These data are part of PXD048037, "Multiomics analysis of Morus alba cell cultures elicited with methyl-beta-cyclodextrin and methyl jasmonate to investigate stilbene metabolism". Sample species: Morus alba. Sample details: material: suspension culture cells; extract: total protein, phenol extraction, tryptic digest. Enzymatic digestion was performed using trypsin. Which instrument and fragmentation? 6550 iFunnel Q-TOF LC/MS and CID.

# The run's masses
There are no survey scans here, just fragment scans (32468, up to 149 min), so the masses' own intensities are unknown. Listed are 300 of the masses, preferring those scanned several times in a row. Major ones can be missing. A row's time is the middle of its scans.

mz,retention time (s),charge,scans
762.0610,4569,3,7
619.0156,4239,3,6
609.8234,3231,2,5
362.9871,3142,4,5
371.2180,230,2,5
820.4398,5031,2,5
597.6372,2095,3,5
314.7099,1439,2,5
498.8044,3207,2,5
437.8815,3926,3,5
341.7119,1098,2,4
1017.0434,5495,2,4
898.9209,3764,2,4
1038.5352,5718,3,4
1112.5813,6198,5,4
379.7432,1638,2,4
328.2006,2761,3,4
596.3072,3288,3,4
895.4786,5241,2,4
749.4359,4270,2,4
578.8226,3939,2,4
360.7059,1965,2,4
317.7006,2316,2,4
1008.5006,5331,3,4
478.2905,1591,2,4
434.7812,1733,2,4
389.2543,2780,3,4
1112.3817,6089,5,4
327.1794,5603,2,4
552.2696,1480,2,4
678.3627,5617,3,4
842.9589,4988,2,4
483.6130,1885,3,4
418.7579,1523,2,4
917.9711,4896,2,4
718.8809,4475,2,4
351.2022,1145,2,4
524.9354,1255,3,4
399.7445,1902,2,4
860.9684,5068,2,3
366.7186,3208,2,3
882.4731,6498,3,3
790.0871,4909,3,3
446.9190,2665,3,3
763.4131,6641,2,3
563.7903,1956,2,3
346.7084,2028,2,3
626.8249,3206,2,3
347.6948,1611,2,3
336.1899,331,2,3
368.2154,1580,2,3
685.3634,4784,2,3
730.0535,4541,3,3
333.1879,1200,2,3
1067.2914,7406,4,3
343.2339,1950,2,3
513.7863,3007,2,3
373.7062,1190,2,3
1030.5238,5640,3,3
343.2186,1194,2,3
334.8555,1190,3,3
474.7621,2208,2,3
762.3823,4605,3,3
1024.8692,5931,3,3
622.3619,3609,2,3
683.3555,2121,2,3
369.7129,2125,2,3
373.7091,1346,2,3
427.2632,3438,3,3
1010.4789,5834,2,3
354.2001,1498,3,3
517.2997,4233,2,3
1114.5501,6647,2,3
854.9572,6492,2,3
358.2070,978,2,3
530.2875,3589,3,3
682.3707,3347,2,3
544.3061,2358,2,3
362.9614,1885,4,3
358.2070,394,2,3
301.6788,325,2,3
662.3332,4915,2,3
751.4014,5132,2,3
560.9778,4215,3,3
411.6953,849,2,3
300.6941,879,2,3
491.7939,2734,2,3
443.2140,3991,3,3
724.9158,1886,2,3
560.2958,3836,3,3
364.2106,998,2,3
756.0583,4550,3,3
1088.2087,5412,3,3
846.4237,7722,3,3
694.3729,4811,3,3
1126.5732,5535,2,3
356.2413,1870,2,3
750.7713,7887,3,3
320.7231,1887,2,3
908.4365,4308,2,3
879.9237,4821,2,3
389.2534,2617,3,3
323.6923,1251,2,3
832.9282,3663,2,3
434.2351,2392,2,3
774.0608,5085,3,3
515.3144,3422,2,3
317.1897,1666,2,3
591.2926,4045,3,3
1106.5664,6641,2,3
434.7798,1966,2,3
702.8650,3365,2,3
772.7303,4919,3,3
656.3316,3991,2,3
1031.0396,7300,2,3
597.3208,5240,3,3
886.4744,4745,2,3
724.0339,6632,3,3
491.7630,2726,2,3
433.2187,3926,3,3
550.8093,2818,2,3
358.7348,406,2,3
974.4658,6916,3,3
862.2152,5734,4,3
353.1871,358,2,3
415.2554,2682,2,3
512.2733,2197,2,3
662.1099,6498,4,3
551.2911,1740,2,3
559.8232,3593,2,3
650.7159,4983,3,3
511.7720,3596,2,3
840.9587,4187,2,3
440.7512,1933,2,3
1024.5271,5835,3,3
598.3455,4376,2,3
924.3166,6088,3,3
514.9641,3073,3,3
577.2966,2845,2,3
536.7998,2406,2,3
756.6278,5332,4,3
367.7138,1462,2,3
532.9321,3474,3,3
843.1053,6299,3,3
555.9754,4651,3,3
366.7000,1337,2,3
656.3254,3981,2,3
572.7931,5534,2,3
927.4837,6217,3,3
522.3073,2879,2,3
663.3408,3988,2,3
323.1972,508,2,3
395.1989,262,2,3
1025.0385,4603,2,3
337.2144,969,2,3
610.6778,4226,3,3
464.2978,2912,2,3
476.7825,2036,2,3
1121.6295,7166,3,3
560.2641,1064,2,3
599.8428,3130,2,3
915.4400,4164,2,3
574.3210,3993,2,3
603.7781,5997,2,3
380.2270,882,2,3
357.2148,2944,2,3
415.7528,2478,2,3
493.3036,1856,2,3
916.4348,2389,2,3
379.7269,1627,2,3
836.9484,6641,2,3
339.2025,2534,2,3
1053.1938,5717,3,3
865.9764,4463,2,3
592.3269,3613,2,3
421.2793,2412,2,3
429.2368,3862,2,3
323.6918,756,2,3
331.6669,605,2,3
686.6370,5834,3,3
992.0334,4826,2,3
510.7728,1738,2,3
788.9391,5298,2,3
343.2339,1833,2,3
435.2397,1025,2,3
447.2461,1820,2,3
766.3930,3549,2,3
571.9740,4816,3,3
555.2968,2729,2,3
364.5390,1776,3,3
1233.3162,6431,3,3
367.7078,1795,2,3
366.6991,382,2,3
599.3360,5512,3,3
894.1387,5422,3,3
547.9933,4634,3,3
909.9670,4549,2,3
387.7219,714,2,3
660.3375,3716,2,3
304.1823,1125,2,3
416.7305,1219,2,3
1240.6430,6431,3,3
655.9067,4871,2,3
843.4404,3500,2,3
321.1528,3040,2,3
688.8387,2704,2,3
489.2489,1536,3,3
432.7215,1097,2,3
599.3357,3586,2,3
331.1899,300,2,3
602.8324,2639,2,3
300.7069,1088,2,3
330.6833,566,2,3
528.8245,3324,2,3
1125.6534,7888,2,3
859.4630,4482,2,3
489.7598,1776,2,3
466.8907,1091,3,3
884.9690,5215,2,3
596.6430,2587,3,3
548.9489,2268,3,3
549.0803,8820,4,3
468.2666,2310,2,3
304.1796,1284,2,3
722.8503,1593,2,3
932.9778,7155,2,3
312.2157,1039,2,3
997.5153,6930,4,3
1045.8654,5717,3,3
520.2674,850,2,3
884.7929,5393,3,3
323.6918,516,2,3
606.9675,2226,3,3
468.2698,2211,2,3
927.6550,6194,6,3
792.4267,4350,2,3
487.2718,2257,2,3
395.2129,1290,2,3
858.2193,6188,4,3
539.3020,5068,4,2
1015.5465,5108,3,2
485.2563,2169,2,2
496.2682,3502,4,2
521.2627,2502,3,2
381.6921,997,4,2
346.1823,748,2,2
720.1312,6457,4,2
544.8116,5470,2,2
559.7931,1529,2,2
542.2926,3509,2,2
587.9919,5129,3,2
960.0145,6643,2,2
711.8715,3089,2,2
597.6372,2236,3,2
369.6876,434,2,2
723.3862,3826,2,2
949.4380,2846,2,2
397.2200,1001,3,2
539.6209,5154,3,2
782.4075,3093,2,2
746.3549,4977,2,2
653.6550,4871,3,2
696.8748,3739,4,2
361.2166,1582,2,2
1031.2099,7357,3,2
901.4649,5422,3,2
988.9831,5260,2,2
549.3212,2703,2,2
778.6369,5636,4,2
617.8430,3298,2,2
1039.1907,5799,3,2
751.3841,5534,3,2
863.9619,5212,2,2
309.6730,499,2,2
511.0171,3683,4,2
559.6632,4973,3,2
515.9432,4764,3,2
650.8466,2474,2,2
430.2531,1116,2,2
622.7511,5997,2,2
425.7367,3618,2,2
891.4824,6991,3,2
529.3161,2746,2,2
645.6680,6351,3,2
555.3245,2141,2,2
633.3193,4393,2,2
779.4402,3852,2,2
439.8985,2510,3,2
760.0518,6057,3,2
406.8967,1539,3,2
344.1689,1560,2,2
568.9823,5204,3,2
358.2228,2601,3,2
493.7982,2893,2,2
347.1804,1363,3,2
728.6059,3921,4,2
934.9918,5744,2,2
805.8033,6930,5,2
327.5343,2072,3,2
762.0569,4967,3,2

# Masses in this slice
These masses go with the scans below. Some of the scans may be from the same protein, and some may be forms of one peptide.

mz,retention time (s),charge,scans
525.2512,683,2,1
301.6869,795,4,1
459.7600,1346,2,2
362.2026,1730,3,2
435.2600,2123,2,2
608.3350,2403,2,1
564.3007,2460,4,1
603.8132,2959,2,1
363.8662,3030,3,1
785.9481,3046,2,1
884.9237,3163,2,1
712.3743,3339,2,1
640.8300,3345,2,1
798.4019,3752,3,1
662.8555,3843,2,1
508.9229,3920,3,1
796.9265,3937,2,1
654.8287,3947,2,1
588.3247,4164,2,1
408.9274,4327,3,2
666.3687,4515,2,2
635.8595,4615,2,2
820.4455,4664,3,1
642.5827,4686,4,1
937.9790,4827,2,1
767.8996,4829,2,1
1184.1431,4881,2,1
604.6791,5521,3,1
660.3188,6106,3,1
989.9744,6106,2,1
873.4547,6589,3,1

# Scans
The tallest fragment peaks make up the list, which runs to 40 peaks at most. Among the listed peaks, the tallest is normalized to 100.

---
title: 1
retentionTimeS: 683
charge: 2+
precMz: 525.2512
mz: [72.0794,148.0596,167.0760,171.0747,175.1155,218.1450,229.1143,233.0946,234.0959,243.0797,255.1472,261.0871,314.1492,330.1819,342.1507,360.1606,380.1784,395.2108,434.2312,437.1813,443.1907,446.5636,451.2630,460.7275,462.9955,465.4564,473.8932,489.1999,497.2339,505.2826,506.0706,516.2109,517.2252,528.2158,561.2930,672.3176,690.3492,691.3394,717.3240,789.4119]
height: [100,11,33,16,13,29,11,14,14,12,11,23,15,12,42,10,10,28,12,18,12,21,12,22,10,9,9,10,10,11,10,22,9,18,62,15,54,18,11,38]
Best candidate: EMVEGASQAK
Certainty: 90%
From: PB1 domain-containing protein (L484_017330, W9RRN1, Morus notabilis)
Labelled peaks: 72.08 = V immonium, 561.29 = y6, 690.35 = y7, 342.15 = b3-H2O, 789.41 = y8, 395.21 = y8^2, 261.09 = b2, 460.73 = y9^2, 528.22 = b5-H2O, 233.09 = a2, 243.08 = b2-H2O, 489.20 = b4, 360.16 = b3

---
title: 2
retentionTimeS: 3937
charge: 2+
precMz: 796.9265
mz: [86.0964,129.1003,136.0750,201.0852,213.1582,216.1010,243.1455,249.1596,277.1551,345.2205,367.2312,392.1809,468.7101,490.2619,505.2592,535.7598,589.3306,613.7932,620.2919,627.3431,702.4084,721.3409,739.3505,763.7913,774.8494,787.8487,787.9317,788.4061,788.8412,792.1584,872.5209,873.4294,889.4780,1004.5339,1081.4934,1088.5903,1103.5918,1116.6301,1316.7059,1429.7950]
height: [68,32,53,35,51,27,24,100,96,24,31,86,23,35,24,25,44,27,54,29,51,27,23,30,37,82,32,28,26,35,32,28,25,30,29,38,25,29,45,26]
Best candidate: YLDLDTGIIVTNQK
Certainty: 90%
From: 3'(2'),5'-bisphosphate nucleotidase (L484_020691, W9QUB9, Morus notabilis)
Labelled peaks: 249.16 = a2, 277.16 = b2, 392.18 = b3, 86.10 = L/I immonium, 620.29 = b5, 136.08 = Y immonium, 702.41 = y6, 213.16 = internal IV, 1316.71 = y12, 589.33 = y5, 1088.59 = y10, 490.26 = y4, 787.93 = prec-H2O^2, 872.52 = y8, 1004.53 = b9, 873.43 = b8-H2O, 721.34 = b6, 1429.80 = y13, 1103.59 = b10

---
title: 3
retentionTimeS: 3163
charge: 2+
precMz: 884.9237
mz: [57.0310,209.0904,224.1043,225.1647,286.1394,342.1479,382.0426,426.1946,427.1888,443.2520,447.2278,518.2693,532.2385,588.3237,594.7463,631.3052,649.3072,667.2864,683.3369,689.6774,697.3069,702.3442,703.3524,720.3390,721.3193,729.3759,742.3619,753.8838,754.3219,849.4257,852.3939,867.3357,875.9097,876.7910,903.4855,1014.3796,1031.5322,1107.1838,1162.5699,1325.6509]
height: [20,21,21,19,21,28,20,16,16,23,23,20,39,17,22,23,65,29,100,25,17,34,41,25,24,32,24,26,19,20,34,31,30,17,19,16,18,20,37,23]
Best candidate: VGEGTYMQSLDGSSPIK
Certainty: 90%
From: 3'(2'),5'-bisphosphate nucleotidase (L484_020691, W9QUB9, Morus notabilis)
Labelled peaks: 703.35 = y7, 1162.57 = y11, 875.91 = prec-H2O^2, 742.36 = y14^2, 1325.65 = y12, 286.14 = b3, 903.49 = y9, 1031.53 = y10, 588.32 = y6, 426.19 = b5-H2O

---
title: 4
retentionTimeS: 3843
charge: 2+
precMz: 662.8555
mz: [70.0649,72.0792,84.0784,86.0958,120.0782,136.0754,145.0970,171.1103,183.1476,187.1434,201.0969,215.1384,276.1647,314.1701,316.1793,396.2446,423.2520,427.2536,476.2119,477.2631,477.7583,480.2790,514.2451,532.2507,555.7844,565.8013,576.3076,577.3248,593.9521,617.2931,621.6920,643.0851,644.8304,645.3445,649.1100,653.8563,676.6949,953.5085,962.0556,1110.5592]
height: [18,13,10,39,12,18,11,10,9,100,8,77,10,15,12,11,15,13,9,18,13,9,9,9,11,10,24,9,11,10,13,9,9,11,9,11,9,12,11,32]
Best candidate: no peptide assigned

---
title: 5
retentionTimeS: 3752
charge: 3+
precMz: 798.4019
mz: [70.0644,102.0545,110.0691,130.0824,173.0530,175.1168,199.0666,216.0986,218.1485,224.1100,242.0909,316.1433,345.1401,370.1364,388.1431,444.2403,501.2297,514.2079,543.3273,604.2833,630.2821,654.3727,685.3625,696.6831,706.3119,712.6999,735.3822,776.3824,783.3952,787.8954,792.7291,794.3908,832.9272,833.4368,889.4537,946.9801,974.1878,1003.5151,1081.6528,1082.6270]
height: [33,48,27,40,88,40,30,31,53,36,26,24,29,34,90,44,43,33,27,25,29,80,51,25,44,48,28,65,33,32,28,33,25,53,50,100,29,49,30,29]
Best candidate: DGSQLDLLSVHETSQEPLPEAK
Certainty: 90%
From: Eukaryotic translation initiation factor 3 subunit D (L484_017733, W9SMB7, Morus notabilis)
Labelled peaks: 946.98 = y17^2, 388.14 = b4, 173.05 = b2, 654.37 = y6, 776.38 = y14^2, 218.15 = y2, 889.45 = y16^2, 1003.52 = y18^2, 102.05 = E immonium, 444.24 = y4, 501.23 = b5, 370.14 = b4-H2O, 70.06 = P immonium, 345.14 = internal SQE, 792.73 = prec-NH3^3, 110.07 = H immonium, 832.93 = y15^2

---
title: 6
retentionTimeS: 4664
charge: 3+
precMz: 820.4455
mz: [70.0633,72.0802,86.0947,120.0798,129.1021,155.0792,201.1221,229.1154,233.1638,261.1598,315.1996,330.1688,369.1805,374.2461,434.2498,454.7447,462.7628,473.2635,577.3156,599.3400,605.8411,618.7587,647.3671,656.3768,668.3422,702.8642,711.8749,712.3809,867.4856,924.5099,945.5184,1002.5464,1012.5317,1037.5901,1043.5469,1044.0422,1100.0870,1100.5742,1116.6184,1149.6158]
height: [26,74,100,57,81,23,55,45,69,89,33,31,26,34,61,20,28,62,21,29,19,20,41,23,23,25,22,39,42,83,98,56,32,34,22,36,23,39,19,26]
Best candidate: LFLFASKPESSQSIGPILDNPAK
Certainty: 90%
From: PB1 domain-containing protein (L484_017330, W9RRN1, Morus notabilis)
Labelled peaks: 86.09 = L/I immonium, 261.16 = b2, 924.51 = y9, 129.10 = y1-H2O, 233.16 = a2, 434.25 = y8^2, 120.08 = F immonium, 201.12 = y2-NH3, 867.49 = y8, 1044.04 = y20^2 M+1, 374.25 = b3, 1037.59 = y10, 315.20 = y3, 462.76 = y9^2, 70.06 = P immonium, 702.86 = b13-H2O^2, 668.34 = b12^2, 1100.09 = y21^2, 1043.55 = y20^2, 711.87 = b13^2

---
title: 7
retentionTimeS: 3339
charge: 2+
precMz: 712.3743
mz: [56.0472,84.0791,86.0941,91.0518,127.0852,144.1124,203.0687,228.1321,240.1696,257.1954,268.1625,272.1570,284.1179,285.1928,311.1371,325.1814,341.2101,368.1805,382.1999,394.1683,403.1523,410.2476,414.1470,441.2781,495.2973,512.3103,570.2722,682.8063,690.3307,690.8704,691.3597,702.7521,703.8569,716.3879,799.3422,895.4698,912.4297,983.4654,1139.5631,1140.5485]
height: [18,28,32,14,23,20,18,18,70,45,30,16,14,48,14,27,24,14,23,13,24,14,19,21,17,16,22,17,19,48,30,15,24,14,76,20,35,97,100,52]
Best candidate: K[Carbamyl]IGVAIDFSESSK
Certainty: 25%
From: UspA domain-containing protein (L484_023651, W9RS34, Morus notabilis), if the peptide is right
Labelled peaks: 1139.56 = y11, 983.47 = y9, 799.34 = y7, 285.19 = b2, 257.20 = a2, 912.43 = y8, 86.09 = L/I immonium, 268.16 = b2-NH3, 84.08 = K-NH3 immonium, 325.18 = b3-NH3, 703.86 = prec-NH3^2, 570.27 = y11^2, 441.28 = b4, 144.11 = a1, 228.13 = internal GVA, 495.30 = b5-NH3, 512.31 = b5

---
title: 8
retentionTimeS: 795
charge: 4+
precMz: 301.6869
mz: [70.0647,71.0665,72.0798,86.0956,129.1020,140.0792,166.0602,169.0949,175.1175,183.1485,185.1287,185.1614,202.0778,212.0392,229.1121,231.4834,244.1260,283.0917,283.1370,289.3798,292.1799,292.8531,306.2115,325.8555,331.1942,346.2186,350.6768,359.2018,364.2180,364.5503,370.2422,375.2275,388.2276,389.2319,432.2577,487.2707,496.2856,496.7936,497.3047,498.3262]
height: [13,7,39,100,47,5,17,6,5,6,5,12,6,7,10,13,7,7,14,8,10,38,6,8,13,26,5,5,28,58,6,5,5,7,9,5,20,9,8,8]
Best candidate: LVDGKPPPRPK
Certainty: 85%
From: a variant or close relative of Eukaryotic translation initiation factor 3 subunit D (L484_017733, W9SMB7, Morus notabilis)
Labelled peaks: 86.10 = L/I immonium, 129.10 = y1-H2O, 72.08 = V immonium, 292.85 = y8^3, 364.22 = y10^3, 346.22 = y6^2, 496.29 = y9^2, 70.06 = P immonium, 331.19 = y9^3, 185.16 = a2

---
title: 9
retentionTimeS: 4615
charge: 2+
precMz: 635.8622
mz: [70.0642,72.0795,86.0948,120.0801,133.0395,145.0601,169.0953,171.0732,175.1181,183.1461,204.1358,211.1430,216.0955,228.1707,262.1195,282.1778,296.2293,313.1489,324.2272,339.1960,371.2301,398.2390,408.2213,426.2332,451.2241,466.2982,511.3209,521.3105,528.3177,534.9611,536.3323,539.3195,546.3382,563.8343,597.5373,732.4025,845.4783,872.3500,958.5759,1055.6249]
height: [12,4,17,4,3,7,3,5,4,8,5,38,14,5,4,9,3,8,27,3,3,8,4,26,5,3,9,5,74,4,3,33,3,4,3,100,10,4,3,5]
Best candidate: SGAPLIPLAEFR
Certainty: 99%
From: UspA domain-containing protein (L484_023651, W9RS34, Morus notabilis)
Labelled peaks: 732.40 = y6, 528.32 = y9^2, 211.14 = internal PL, 539.32 = b6, 324.23 = internal PLI, 426.23 = b5, 86.09 = L/I immonium, 216.10 = b3, 70.06 = P immonium, 845.48 = y7, 282.18 = internal APL, 511.32 = a6, 313.15 = b4, 398.24 = a5, 145.06 = b2, 521.31 = b6-H2O, 1055.62 = y9, 451.22 = y3, 120.08 = F immonium, 175.12 = y1, 563.83 = y10^2, 408.22 = b5-H2O, 169.10 = internal AP, 958.58 = y8

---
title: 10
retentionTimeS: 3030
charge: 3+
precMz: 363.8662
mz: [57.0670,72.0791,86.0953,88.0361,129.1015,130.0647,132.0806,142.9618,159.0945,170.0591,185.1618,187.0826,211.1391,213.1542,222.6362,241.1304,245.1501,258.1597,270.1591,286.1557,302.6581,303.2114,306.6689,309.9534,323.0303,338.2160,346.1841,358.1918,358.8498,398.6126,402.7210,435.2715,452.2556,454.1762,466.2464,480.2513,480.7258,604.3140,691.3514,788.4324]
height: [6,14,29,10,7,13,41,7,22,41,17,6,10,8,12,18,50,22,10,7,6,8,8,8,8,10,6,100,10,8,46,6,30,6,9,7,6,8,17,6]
Best candidate: WVLSDWKR
Certainty: 99%
From: Calreticulin (L484_016150, W9QBQ1, Morus notabilis)
Labelled peaks: 358.19 = prec-NH3^3, 245.15 = y3^2, 402.72 = y6^2, 452.26 = y7^2, 86.10 = L/I immonium, 258.16 = a2, 159.09 = W immonium, 691.35 = y5, 72.08 = V immonium, 303.21 = y2, 604.31 = y4, 286.16 = b2, 302.66 = y4^2, 346.18 = y5^2

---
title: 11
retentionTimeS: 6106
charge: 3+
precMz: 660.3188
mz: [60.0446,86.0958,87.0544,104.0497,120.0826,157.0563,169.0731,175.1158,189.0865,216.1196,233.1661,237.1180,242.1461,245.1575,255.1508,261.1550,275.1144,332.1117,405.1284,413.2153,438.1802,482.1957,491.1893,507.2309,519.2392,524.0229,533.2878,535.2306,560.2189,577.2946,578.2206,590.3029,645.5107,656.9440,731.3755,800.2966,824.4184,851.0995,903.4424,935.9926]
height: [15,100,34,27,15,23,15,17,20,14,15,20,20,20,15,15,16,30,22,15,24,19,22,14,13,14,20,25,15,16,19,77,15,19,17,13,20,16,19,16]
Best candidate: SEDWFLNALNGAAGMLNR
Certainty: 90%
From: PB1 domain-containing protein (L484_017330, W9RRN1, Morus notabilis)
Labelled peaks: 86.10 = L/I immonium, 590.30 = y5, 87.05 = N immonium, 332.11 = b3, 104.05 = M immonium, 533.29 = y4, 824.42 = y15^2, 189.09 = a2, 903.44 = y9, 578.22 = internal EDWF, 175.12 = y1, 731.38 = y14^2, 60.04 = a1, 120.08 = F immonium

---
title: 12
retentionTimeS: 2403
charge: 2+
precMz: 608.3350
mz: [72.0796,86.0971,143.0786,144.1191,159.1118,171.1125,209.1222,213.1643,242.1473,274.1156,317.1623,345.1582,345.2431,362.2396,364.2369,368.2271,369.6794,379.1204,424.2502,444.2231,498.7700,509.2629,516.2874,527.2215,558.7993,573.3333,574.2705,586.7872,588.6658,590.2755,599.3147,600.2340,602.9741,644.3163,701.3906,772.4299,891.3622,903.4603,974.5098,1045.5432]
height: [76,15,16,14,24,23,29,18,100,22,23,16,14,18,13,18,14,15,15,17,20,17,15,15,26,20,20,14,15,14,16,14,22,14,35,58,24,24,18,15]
Best candidate: VAAAMAQVEAVR
Certainty: 90%
From: WEB family protein (L484_023722, W9QQR1, Morus notabilis)
Labelled peaks: 242.15 = b3, 72.08 = V immonium, 772.43 = y7, 701.39 = y6, 558.80 = y11^2, 903.46 = y8, 171.11 = b2, 573.33 = y5, 974.51 = y9, 444.22 = b5, 345.16 = internal AAAM, 599.31 = prec-H2O^2, 1045.54 = y10

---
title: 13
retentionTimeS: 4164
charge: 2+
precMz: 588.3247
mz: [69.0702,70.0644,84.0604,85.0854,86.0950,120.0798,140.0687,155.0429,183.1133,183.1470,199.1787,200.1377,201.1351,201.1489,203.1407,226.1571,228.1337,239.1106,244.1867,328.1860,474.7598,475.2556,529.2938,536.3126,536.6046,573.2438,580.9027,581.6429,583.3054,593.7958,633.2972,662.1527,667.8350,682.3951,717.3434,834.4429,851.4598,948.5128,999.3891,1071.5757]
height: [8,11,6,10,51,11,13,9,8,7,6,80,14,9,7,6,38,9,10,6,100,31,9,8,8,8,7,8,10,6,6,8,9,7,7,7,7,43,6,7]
Best candidate: NLPIDITFSR
Certainty: 60%
From: CDK5RAP3-like protein (L484_028045, W9S802, Morus notabilis), if the peptide is right
Labelled peaks: 474.76 = y8^2, 200.14 = a2, 86.10 = L/I immonium, 948.51 = y8, 228.13 = b2, 70.06 = P immonium, 120.08 = F immonium, 834.44 = y7-NH3, 851.46 = y7

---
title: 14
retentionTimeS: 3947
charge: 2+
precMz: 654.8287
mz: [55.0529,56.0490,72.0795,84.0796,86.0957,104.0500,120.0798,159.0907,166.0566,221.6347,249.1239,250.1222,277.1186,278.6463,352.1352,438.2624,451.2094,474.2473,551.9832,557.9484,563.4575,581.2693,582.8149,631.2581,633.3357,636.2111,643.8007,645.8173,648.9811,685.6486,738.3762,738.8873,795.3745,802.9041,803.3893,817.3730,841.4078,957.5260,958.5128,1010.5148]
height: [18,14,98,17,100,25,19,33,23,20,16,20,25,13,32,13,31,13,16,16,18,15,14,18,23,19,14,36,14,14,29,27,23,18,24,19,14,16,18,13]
Best candidate: no confident match

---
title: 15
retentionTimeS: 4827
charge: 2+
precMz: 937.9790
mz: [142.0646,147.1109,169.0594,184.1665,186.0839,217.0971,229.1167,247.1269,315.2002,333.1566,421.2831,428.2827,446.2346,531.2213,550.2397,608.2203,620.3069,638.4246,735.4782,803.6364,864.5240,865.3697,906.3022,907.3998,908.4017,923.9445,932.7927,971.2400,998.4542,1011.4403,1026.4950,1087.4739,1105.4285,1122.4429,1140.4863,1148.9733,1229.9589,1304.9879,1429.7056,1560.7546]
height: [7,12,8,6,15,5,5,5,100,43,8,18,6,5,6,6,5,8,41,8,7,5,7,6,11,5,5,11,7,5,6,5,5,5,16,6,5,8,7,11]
Best candidate: ANFLSSEDFEPPLIPAK
Certainty: 99%
From: Calnexin homolog (L484_004691, W9S9M2, Morus notabilis)
Labelled peaks: 315.20 = y3, 333.16 = b3, 735.48 = y7, 428.28 = y4, 1140.49 = b10, 186.08 = b2, 147.11 = y1, 1560.75 = b14, 421.28 = internal PPLI, 169.06 = b2-NH3, 638.42 = y6, 1429.71 = y13, 864.52 = y8, 446.23 = b4, 1011.44 = b9, 620.31 = b6

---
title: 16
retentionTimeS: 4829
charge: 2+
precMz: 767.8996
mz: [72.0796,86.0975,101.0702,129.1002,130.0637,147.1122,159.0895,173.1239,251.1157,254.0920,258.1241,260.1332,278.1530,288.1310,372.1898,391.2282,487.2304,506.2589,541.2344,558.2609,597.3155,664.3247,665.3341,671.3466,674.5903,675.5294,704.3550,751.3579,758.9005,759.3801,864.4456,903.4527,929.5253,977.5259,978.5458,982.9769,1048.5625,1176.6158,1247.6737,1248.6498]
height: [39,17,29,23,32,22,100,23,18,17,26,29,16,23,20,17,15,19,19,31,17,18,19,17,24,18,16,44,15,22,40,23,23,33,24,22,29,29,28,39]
Best candidate: WTAQALLSSADLMK
Certainty: 99%
From: Eukaryotic translation initiation factor 3 subunit D (L484_017733, W9SMB7, Morus notabilis)
Labelled peaks: 159.09 = W immonium, 751.36 = y7, 864.45 = y8, 977.53 = y9, 558.26 = b5, 1176.62 = y11, 1048.56 = y10, 101.07 = Q immonium, 260.13 = a2, 1247.67 = y12, 129.10 = y1-H2O, 288.13 = b2, 759.38 = prec-NH3^2, 147.11 = y1, 506.26 = y4, 541.23 = b5-NH3, 664.32 = y6, 391.23 = y3, 671.35 = b6, 86.10 = L/I immonium, 278.15 = y2, 758.90 = prec-H2O^2, 487.23 = b4

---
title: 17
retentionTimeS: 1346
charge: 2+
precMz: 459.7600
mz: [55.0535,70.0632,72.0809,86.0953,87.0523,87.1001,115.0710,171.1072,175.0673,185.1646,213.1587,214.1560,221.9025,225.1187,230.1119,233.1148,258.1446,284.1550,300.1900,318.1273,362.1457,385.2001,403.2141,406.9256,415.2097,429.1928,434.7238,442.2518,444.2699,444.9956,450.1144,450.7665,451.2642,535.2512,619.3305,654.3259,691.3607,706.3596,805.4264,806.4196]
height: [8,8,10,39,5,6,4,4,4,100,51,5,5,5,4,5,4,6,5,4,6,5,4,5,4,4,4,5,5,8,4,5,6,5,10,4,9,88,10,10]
Best candidate: LVSTLEEK
Certainty: 75%
From: CDK5RAP3-like protein (L484_028045, W9S802, Morus notabilis), if the peptide is right
Labelled peaks: 185.16 = a2, 706.36 = y6, 213.16 = b2, 86.10 = L/I immonium, 805.43 = y7, 72.08 = V immonium, 619.33 = y5, 87.10 = L/I immonium M+1, 300.19 = b3, 258.14 = y2-H2O, 403.21 = y7^2

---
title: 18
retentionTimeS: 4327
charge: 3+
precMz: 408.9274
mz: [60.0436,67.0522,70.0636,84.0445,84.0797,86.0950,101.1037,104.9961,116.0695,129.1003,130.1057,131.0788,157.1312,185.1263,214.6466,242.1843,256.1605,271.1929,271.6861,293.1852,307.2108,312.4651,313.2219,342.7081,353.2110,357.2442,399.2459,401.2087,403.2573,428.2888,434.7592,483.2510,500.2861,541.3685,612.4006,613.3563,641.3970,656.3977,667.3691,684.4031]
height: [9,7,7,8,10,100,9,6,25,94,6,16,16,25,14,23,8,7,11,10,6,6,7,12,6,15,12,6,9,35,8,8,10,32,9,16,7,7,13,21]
Best candidate: KKGSSPVLIPAK
Certainty: 75%
From: Uncharacterized protein (L484_006011, W9QLI7, Morus notabilis), if the peptide is right
Labelled peaks: 86.10 = L/I immonium, 129.10 = b2^2, 428.29 = y4, 541.37 = y5, 684.40 = b7, 214.65 = y4^2, 667.37 = b7-NH3, 342.71 = b7^2, 399.25 = b8^2, 84.08 = K-NH3 immonium, 403.26 = prec-NH3^3, 60.04 = S immonium, 271.19 = y5^2, 70.06 = P immonium

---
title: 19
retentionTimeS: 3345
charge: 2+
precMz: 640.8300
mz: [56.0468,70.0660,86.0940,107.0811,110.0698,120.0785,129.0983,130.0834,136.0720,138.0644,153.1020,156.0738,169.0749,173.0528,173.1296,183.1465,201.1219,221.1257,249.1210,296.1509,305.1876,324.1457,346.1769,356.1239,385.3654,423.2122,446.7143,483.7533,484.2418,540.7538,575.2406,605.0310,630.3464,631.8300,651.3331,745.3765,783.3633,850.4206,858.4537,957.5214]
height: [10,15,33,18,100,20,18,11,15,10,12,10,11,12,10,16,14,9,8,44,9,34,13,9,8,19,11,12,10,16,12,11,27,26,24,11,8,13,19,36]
Best candidate: HWVLDPIDGTK
Certainty: 90%
From: 3'(2'),5'-bisphosphate nucleotidase (L484_020691, W9QUB9, Morus notabilis)
Labelled peaks: 110.07 = H immonium, 296.15 = a2, 957.52 = y9, 324.15 = b2, 86.09 = L/I immonium, 630.35 = y6, 631.83 = prec-H2O^2, 651.33 = b5, 858.45 = y8, 423.21 = b3, 70.07 = P immonium, 745.38 = y7, 484.24 = internal PIDGT, 305.19 = y3

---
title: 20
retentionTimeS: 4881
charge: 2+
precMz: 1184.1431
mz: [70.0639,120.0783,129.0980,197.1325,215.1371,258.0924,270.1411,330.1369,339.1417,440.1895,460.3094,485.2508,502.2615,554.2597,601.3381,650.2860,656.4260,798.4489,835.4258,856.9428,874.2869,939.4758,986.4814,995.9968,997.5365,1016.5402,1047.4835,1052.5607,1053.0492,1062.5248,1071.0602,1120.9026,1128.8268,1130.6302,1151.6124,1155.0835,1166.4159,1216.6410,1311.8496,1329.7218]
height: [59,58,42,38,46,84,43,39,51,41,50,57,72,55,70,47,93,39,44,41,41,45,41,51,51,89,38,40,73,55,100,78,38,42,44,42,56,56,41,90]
Best candidate: LIMGSVSNHVISLAEC[Carbamidomethyl]PVTIVK
Certainty: 90%
From: UspA domain-containing protein (L484_023651, W9RS34, Morus notabilis)
Labelled peaks: 1071.06 = y20^2, 656.43 = y6, 1329.72 = y12, 1016.54 = y9, 1053.05 = b20-NH3^2, 502.26 = b5, 601.34 = b6, 70.06 = P immonium, 1216.64 = y11, 1062.52 = y20-NH3^2, 996.00 = b19-H2O^2, 460.31 = y4, 215.14 = internal TI, 939.48 = b9, 1151.61 = b11, 1052.56 = b20-H2O^2, 798.45 = y7-H2O

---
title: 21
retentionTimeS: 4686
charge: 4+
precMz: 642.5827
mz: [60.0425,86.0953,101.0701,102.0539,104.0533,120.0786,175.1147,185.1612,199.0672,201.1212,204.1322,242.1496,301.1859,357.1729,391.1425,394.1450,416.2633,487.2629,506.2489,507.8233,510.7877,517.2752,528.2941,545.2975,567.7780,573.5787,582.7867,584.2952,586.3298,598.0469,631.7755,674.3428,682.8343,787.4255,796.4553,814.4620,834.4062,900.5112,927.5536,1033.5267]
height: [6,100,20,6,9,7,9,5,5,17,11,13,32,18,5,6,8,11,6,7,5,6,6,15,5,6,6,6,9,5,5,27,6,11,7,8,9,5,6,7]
Best candidate: IQVEHPVTEMISSTDLIEEQIR
Certainty: 90%
From: Biotin carboxylase (L484_008219, W9RVM8, Morus notabilis)
Labelled peaks: 86.10 = L/I immonium, 674.34 = y5, 101.07 = Q immonium, 201.12 = internal VT, 545.30 = y4, 242.15 = b2, 787.43 = y6, 104.05 = M immonium, 834.41 = b15^2, 416.26 = y3, 1033.53 = b9, 102.05 = E immonium, 582.79 = b10^2, 682.83 = b12^2, 517.28 = b9^2, 391.14 = internal SSTD, 900.51 = y7
Looks chimeric with: DLQINLVWPGK (2+), giving 204.13 = y2, 301.19 = y3, 357.17 = b3, 487.26 = y4, 586.33 = y5, 796.46 = b7

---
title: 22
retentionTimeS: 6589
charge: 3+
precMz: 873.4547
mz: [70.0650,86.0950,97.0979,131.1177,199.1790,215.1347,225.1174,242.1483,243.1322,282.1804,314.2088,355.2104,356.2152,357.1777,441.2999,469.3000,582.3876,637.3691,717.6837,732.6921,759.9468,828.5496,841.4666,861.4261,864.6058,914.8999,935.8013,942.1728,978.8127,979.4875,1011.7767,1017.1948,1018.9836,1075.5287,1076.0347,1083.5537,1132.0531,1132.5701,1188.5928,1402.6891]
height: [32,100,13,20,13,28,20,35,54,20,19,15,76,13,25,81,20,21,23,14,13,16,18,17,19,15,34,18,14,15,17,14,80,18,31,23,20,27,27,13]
Best candidate: IELLLPIAIGDYTDFFSSMHHAK
Certainty: 60%
From: Fumarylacetoacetase (L484_013629, W9QM42, Morus notabilis), if the peptide is right
Labelled peaks: 86.10 = L/I immonium, 469.30 = b4, 1018.98 = y18^2, 356.22 = b3, 243.13 = b2, 242.15 = internal AIG, 70.07 = P immonium, 1076.03 = y19^2 M+1, 215.13 = a2, 1132.57 = b20^2, 1188.59 = y21^2, 582.39 = b5, 282.18 = internal PIA, 1132.05 = y20^2, 1075.53 = y19^2, 355.21 = y3, 357.18 = internal AIGD

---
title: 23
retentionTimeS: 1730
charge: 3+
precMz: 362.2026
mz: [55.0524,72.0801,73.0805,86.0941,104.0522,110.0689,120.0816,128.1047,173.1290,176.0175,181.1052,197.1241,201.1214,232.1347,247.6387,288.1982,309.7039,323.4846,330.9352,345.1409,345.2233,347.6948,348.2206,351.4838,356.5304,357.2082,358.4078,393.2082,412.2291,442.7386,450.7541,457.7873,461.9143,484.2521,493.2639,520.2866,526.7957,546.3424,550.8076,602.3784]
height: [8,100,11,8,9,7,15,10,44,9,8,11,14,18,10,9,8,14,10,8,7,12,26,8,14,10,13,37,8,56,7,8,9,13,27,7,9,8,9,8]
Best candidate: VTVGHAPTFR
Certainty: 98%
From: TPX2 C-terminal domain-containing protein (L484_024558, W9RQU0, Morus notabilis)
Labelled peaks: 72.08 = V immonium, 442.74 = y8^2, 173.13 = a2, 393.21 = y7^2, 493.26 = y9^2, 120.08 = F immonium, 201.12 = b2, 356.53 = prec-NH3^3, 484.25 = y9-H2O^2, 357.21 = b4, 247.64 = b5^2, 110.07 = H immonium, 520.29 = y4

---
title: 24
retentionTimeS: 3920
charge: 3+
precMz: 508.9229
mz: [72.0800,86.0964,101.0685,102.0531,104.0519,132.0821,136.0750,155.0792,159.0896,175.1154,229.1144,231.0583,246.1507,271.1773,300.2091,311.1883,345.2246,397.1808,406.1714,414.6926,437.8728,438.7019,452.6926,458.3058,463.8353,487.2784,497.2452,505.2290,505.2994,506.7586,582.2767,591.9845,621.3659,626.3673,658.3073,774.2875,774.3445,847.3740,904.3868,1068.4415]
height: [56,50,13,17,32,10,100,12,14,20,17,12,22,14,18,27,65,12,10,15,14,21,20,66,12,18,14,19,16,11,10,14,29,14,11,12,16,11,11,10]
Best candidate: WKLDDDMYLVAR
Certainty: 90%
From: Eukaryotic translation initiation factor 3 subunit D (L484_017733, W9SMB7, Morus notabilis)
Labelled peaks: 136.08 = Y immonium, 458.31 = y4, 345.22 = y3, 72.08 = V immonium, 86.10 = L/I immonium, 104.05 = M immonium, 621.37 = y5, 311.19 = y5^2, 246.15 = y2, 452.69 = b7^2, 175.12 = y1, 159.09 = W immonium, 231.06 = internal DD, 904.39 = b7, 658.31 = b5

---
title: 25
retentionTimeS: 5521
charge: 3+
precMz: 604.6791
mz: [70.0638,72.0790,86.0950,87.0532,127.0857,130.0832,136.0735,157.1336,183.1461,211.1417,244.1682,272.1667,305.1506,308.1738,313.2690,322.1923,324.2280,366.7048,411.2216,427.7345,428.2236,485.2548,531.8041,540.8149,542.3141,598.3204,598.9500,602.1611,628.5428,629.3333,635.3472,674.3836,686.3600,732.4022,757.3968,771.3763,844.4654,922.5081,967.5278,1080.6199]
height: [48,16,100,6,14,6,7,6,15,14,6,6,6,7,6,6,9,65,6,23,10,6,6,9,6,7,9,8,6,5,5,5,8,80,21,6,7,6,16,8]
Relative to scan 9, this peptide measures about 541.31 Da heavier. Recurring here: scan 9's y6. Shifted by that mass: scan 9's b2 to 686.36 (b6 here), b3 to 757.40 (b7 here), b5 to 967.53 (b9 here), b6 to 1080.62 (b10 here).
Best candidate: [Carbamyl]-LWAKSGAPLIPLAEFR
Certainty: 55%
Next best: LWAK[Carbamyl]SGAPLIPLAEFR 20%
Too few site-determining ions to place the modification firmly.
From: UspA domain-containing protein (L484_023651, W9RS34, Morus notabilis), if the peptide is right
Labelled peaks (top candidate): 86.10 = L/I immonium, 732.40 = y6, 366.70 = y6^2, 70.06 = P immonium, 427.73 = b8^2, 757.40 = b7, 967.53 = b9, 211.14 = internal PL, 540.81 = b10^2, 324.23 = internal PLI, 686.36 = b6, 1080.62 = b10, 411.22 = internal PLAE, 322.19 = y2, 531.80 = b10-H2O^2, 542.31 = b4, 629.33 = b5, 635.35 = y5

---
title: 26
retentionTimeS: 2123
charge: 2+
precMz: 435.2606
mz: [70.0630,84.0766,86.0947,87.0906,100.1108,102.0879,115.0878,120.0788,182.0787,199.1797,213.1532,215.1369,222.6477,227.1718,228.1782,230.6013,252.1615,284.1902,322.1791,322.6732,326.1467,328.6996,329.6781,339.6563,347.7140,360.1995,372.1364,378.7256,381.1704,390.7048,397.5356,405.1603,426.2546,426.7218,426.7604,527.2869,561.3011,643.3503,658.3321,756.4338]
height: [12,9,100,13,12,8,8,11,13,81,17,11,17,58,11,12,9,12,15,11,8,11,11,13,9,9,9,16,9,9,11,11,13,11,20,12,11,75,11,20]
Best candidate: ILGSGPLGR
Certainty: 65%
From: Dihydrolipoamide acetyltransferase component of pyruvate dehydrogenase complex (L484_016448, W9R816, Morus notabilis), if the peptide is right
Labelled peaks: 86.09 = L/I immonium, 199.18 = a2, 643.35 = y7, 227.17 = b2, 756.43 = y8, 322.18 = y7^2, 426.25 = prec-H2O^2, 70.06 = P immonium

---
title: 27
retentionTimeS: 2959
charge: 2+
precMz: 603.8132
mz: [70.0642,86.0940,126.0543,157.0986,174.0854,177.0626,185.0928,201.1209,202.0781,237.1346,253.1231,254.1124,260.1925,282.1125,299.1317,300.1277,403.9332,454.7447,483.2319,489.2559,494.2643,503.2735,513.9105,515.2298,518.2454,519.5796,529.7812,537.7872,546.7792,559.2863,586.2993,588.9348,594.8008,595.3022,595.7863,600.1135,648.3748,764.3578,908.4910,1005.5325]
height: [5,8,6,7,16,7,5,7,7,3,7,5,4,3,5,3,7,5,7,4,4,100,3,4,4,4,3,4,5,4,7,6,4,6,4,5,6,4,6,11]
Best candidate: NSPPYFGPSLK
Certainty: 95%
From: Fumarylacetoacetase (L484_013629, W9QM42, Morus notabilis)
Labelled peaks: 503.27 = y9^2, 174.09 = a2, 1005.53 = y9, 86.09 = L/I immonium, 202.08 = b2, 201.12 = internal SL, 908.49 = y8, 595.30 = prec-NH3^2, 648.37 = y6, 299.13 = b3, 454.74 = y8^2, 185.09 = internal SP, 546.78 = y10^2, 70.06 = P immonium, 260.19 = y2, 494.26 = y9-H2O^2, 537.79 = y10-H2O^2, 594.80 = prec-H2O^2, 282.11 = b3-NH3

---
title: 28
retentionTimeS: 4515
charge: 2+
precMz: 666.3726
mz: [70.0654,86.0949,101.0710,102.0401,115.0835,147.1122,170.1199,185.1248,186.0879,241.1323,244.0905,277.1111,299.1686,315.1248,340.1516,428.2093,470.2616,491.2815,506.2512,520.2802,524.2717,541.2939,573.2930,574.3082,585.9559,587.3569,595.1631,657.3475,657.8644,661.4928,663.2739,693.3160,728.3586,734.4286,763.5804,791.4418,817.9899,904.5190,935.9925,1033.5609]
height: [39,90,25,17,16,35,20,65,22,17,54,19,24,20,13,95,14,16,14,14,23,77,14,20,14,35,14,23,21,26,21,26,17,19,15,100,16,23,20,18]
Best candidate: LANEIGFPVMIK
Certainty: 99%
From: Biotin carboxylase (L484_008219, W9RVM8, Morus notabilis)
Labelled peaks: 791.44 = y7, 428.21 = b4, 86.09 = L/I immonium, 541.29 = b5, 185.12 = b2, 244.09 = internal NE, 70.07 = P immonium, 587.36 = y5, 147.11 = y1, 299.17 = b3, 524.27 = b5-NH3, 904.52 = y8, 657.86 = prec-NH3^2, 315.12 = internal ANE, 574.31 = y10^2, 734.43 = y6, 1033.56 = y9, 728.36 = b7-NH3

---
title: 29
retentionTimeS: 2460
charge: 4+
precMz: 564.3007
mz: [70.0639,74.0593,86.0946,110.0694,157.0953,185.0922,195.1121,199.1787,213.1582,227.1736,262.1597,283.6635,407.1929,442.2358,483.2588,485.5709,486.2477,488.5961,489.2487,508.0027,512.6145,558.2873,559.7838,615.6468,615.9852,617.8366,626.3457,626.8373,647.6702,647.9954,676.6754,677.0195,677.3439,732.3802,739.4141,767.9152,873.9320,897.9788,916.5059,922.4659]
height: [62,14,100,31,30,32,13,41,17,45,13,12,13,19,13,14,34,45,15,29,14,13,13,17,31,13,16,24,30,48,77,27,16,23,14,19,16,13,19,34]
Best candidate: ILSPPPDAPDQRPTVEVTGHK
Certainty: 90%
From: Exosome complex component CSL4 (L484_024473, W9RT30, Morus notabilis)
Labelled peaks: 86.09 = L/I immonium, 676.68 = y19^3, 70.06 = P immonium, 227.17 = b2, 488.60 = y13^3, 199.18 = a2, 922.47 = y17^2, 185.09 = internal SP, 110.07 = H immonium, 647.67 = y18^3, 157.10 = internal SP-CO, 732.38 = y13^2, 767.92 = y14^2, 442.24 = y4, 873.93 = y16^2, 626.35 = y11^2, 74.06 = y1^2, 617.84 = y11-NH3^2, 407.19 = internal PPPD, 897.98 = b17-H2O^2, 195.11 = internal PP

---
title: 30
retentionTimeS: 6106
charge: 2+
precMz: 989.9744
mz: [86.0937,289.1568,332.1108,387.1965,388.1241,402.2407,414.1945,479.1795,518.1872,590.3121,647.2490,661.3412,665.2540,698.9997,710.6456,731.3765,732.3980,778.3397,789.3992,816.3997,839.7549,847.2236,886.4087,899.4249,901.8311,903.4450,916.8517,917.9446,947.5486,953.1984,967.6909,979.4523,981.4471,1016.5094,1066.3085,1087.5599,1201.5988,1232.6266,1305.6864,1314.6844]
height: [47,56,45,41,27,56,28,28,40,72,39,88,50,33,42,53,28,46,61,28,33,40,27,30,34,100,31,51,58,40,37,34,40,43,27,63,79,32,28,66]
The same neutral mass as scan 11, at another charge and at about the same time. Shared peaks include that scan's b3, y5, y9 and y14^2.
Best candidate: SEDWFLNALNGAAGMLNR
Certainty: 99%
From: PB1 domain-containing protein (L484_017330, W9RRN1, Morus notabilis)
Labelled peaks: 903.45 = y9, 661.34 = y6, 1201.60 = y12, 590.31 = y5, 1314.68 = y13, 1087.56 = y11, 789.40 = y8, 402.24 = y3, 289.16 = y2, 731.38 = y14^2, 665.25 = b5, 86.09 = L/I immonium, 778.34 = b6, 332.11 = b3, 1016.51 = y10, 518.19 = b4, 981.45 = prec-NH3^2, 647.25 = b5-H2O, 886.41 = y9-NH3

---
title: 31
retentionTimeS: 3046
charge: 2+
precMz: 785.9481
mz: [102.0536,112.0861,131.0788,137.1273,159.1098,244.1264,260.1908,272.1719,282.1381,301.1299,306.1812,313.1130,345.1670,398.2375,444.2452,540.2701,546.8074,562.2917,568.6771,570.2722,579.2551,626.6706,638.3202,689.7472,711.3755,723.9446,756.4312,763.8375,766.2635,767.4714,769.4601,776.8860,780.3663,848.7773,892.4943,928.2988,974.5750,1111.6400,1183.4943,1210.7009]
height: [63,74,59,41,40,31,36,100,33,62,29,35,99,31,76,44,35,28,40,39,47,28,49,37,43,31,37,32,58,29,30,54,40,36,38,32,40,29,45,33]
Best candidate: ASSVVISGTDIIRPR
Certainty: 60%
From: Fumarylacetoacetase (L484_013629, W9QM42, Morus notabilis), if the peptide is right
Labelled peaks: 272.17 = y2, 444.25 = b5, 112.09 = R-NH3 immonium, 769.46 = y6

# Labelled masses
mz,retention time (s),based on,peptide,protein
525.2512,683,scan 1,EMVEGASQAK,PB1 domain-containing protein (W9RRN1)
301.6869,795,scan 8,LVDGKPPPRPK,a variant or close relative of Eukaryotic translation initiation factor 3 subunit D (W9SMB7)
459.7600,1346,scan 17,LVSTLEEK (uncertain),"CDK5RAP3-like protein (W9S802), if the peptide is right"
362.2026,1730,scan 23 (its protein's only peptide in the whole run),VTVGHAPTFR,TPX2 C-terminal domain-containing protein (W9RQU0) (rests on one peptide)
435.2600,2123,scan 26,ILGSGPLGR (uncertain),"Dihydrolipoamide acetyltransferase component of pyruvate dehydrogenase complex (W9R816), if the peptide is right"
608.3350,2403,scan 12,VAAAMAQVEAVR,WEB family protein (W9QQR1)
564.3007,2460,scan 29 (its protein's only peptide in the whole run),ILSPPPDAPDQRPTVEVTGHK,Exosome complex component CSL4 (W9RT30) (rests on one peptide)
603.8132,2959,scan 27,NSPPYFGPSLK,Fumarylacetoacetase (W9QM42)
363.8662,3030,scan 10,WVLSDWKR,Calreticulin (W9QBQ1)
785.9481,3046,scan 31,ASSVVISGTDIIRPR (uncertain),"Fumarylacetoacetase (W9QM42), if the peptide is right"
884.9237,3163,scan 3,VGEGTYMQSLDGSSPIK,"3'(2'),5'-bisphosphate nucleotidase (W9QUB9)"
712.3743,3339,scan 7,K[Carbamyl]IGVAIDFSESSK (only a guess),"UspA domain-containing protein (W9RS34), if the peptide is right"
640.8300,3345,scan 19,HWVLDPIDGTK,"3'(2'),5'-bisphosphate nucleotidase (W9QUB9)"
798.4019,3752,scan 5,DGSQLDLLSVHETSQEPLPEAK,Eukaryotic translation initiation factor 3 subunit D (W9SMB7)
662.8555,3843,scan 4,unlabelled,-
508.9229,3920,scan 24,WKLDDDMYLVAR,Eukaryotic translation initiation factor 3 subunit D (W9SMB7)
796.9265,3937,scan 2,YLDLDTGIIVTNQK,"3'(2'),5'-bisphosphate nucleotidase (W9QUB9)"
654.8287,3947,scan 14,unlabelled,-
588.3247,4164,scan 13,NLPIDITFSR (uncertain),"CDK5RAP3-like protein (W9S802), if the peptide is right"
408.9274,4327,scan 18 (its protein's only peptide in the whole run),KKGSSPVLIPAK (uncertain),"Uncharacterized protein (W9QLI7), if the peptide is right (rests on one peptide)"
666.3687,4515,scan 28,LANEIGFPVMIK,Biotin carboxylase (W9RVM8)
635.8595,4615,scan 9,SGAPLIPLAEFR,UspA domain-containing protein (W9RS34)
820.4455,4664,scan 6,LFLFASKPESSQSIGPILDNPAK,PB1 domain-containing protein (W9RRN1)
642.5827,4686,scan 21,IQVEHPVTEMISSTDLIEEQIR,Biotin carboxylase (W9RVM8)
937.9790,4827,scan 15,ANFLSSEDFEPPLIPAK,Calnexin homolog (W9S9M2)
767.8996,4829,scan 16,WTAQALLSSADLMK,Eukaryotic translation initiation factor 3 subunit D (W9SMB7)
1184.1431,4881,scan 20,LIMGSVSNHVISLAEC[Carbamidomethyl]PVTIVK,UspA domain-containing protein (W9RS34)
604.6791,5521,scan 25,[Carbamyl]-LWAKSGAPLIPLAEFR (uncertain),"UspA domain-containing protein (W9RS34), if the peptide is right"
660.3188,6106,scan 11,SEDWFLNALNGAAGMLNR,PB1 domain-containing protein (W9RRN1)
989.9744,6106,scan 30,SEDWFLNALNGAAGMLNR,PB1 domain-containing protein (W9RRN1)
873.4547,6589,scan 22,IELLLPIAIGDYTDFFSSMHHAK (uncertain),"Fumarylacetoacetase (W9QM42), if the peptide is right"

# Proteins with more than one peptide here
- Scans 1, 6, 11 and 30: 3 peptides of PB1 domain-containing protein (L484_017330, W9RRN1, Morus notabilis). These scans cover residues 163-203 and 244-253 of its 742 residues.
- Scans 2, 3 and 19: 3 peptides of 3'(2'),5'-bisphosphate nucleotidase (L484_020691, W9QUB9, Morus notabilis). These scans cover residues 134-144, 202-218 and 323-336 of its 356 residues.
- Scans 5, 8, 16 and 24: 4 peptides of Eukaryotic translation initiation factor 3 subunit D (L484_017733, W9SMB7, Morus notabilis) or of its close relatives.
- Scans 9 and 20: 2 peptides of UspA domain-containing protein (L484_023651, W9RS34, Morus notabilis). These scans cover residues 56-67 and 136-157 of its 164 residues. Scans 7 and 25 may belong here too.
- Scans 21 and 28: 2 peptides of Biotin carboxylase (L484_008219, W9RVM8, Morus notabilis). These scans cover residues 213-224 and 359-380 of its 534 residues.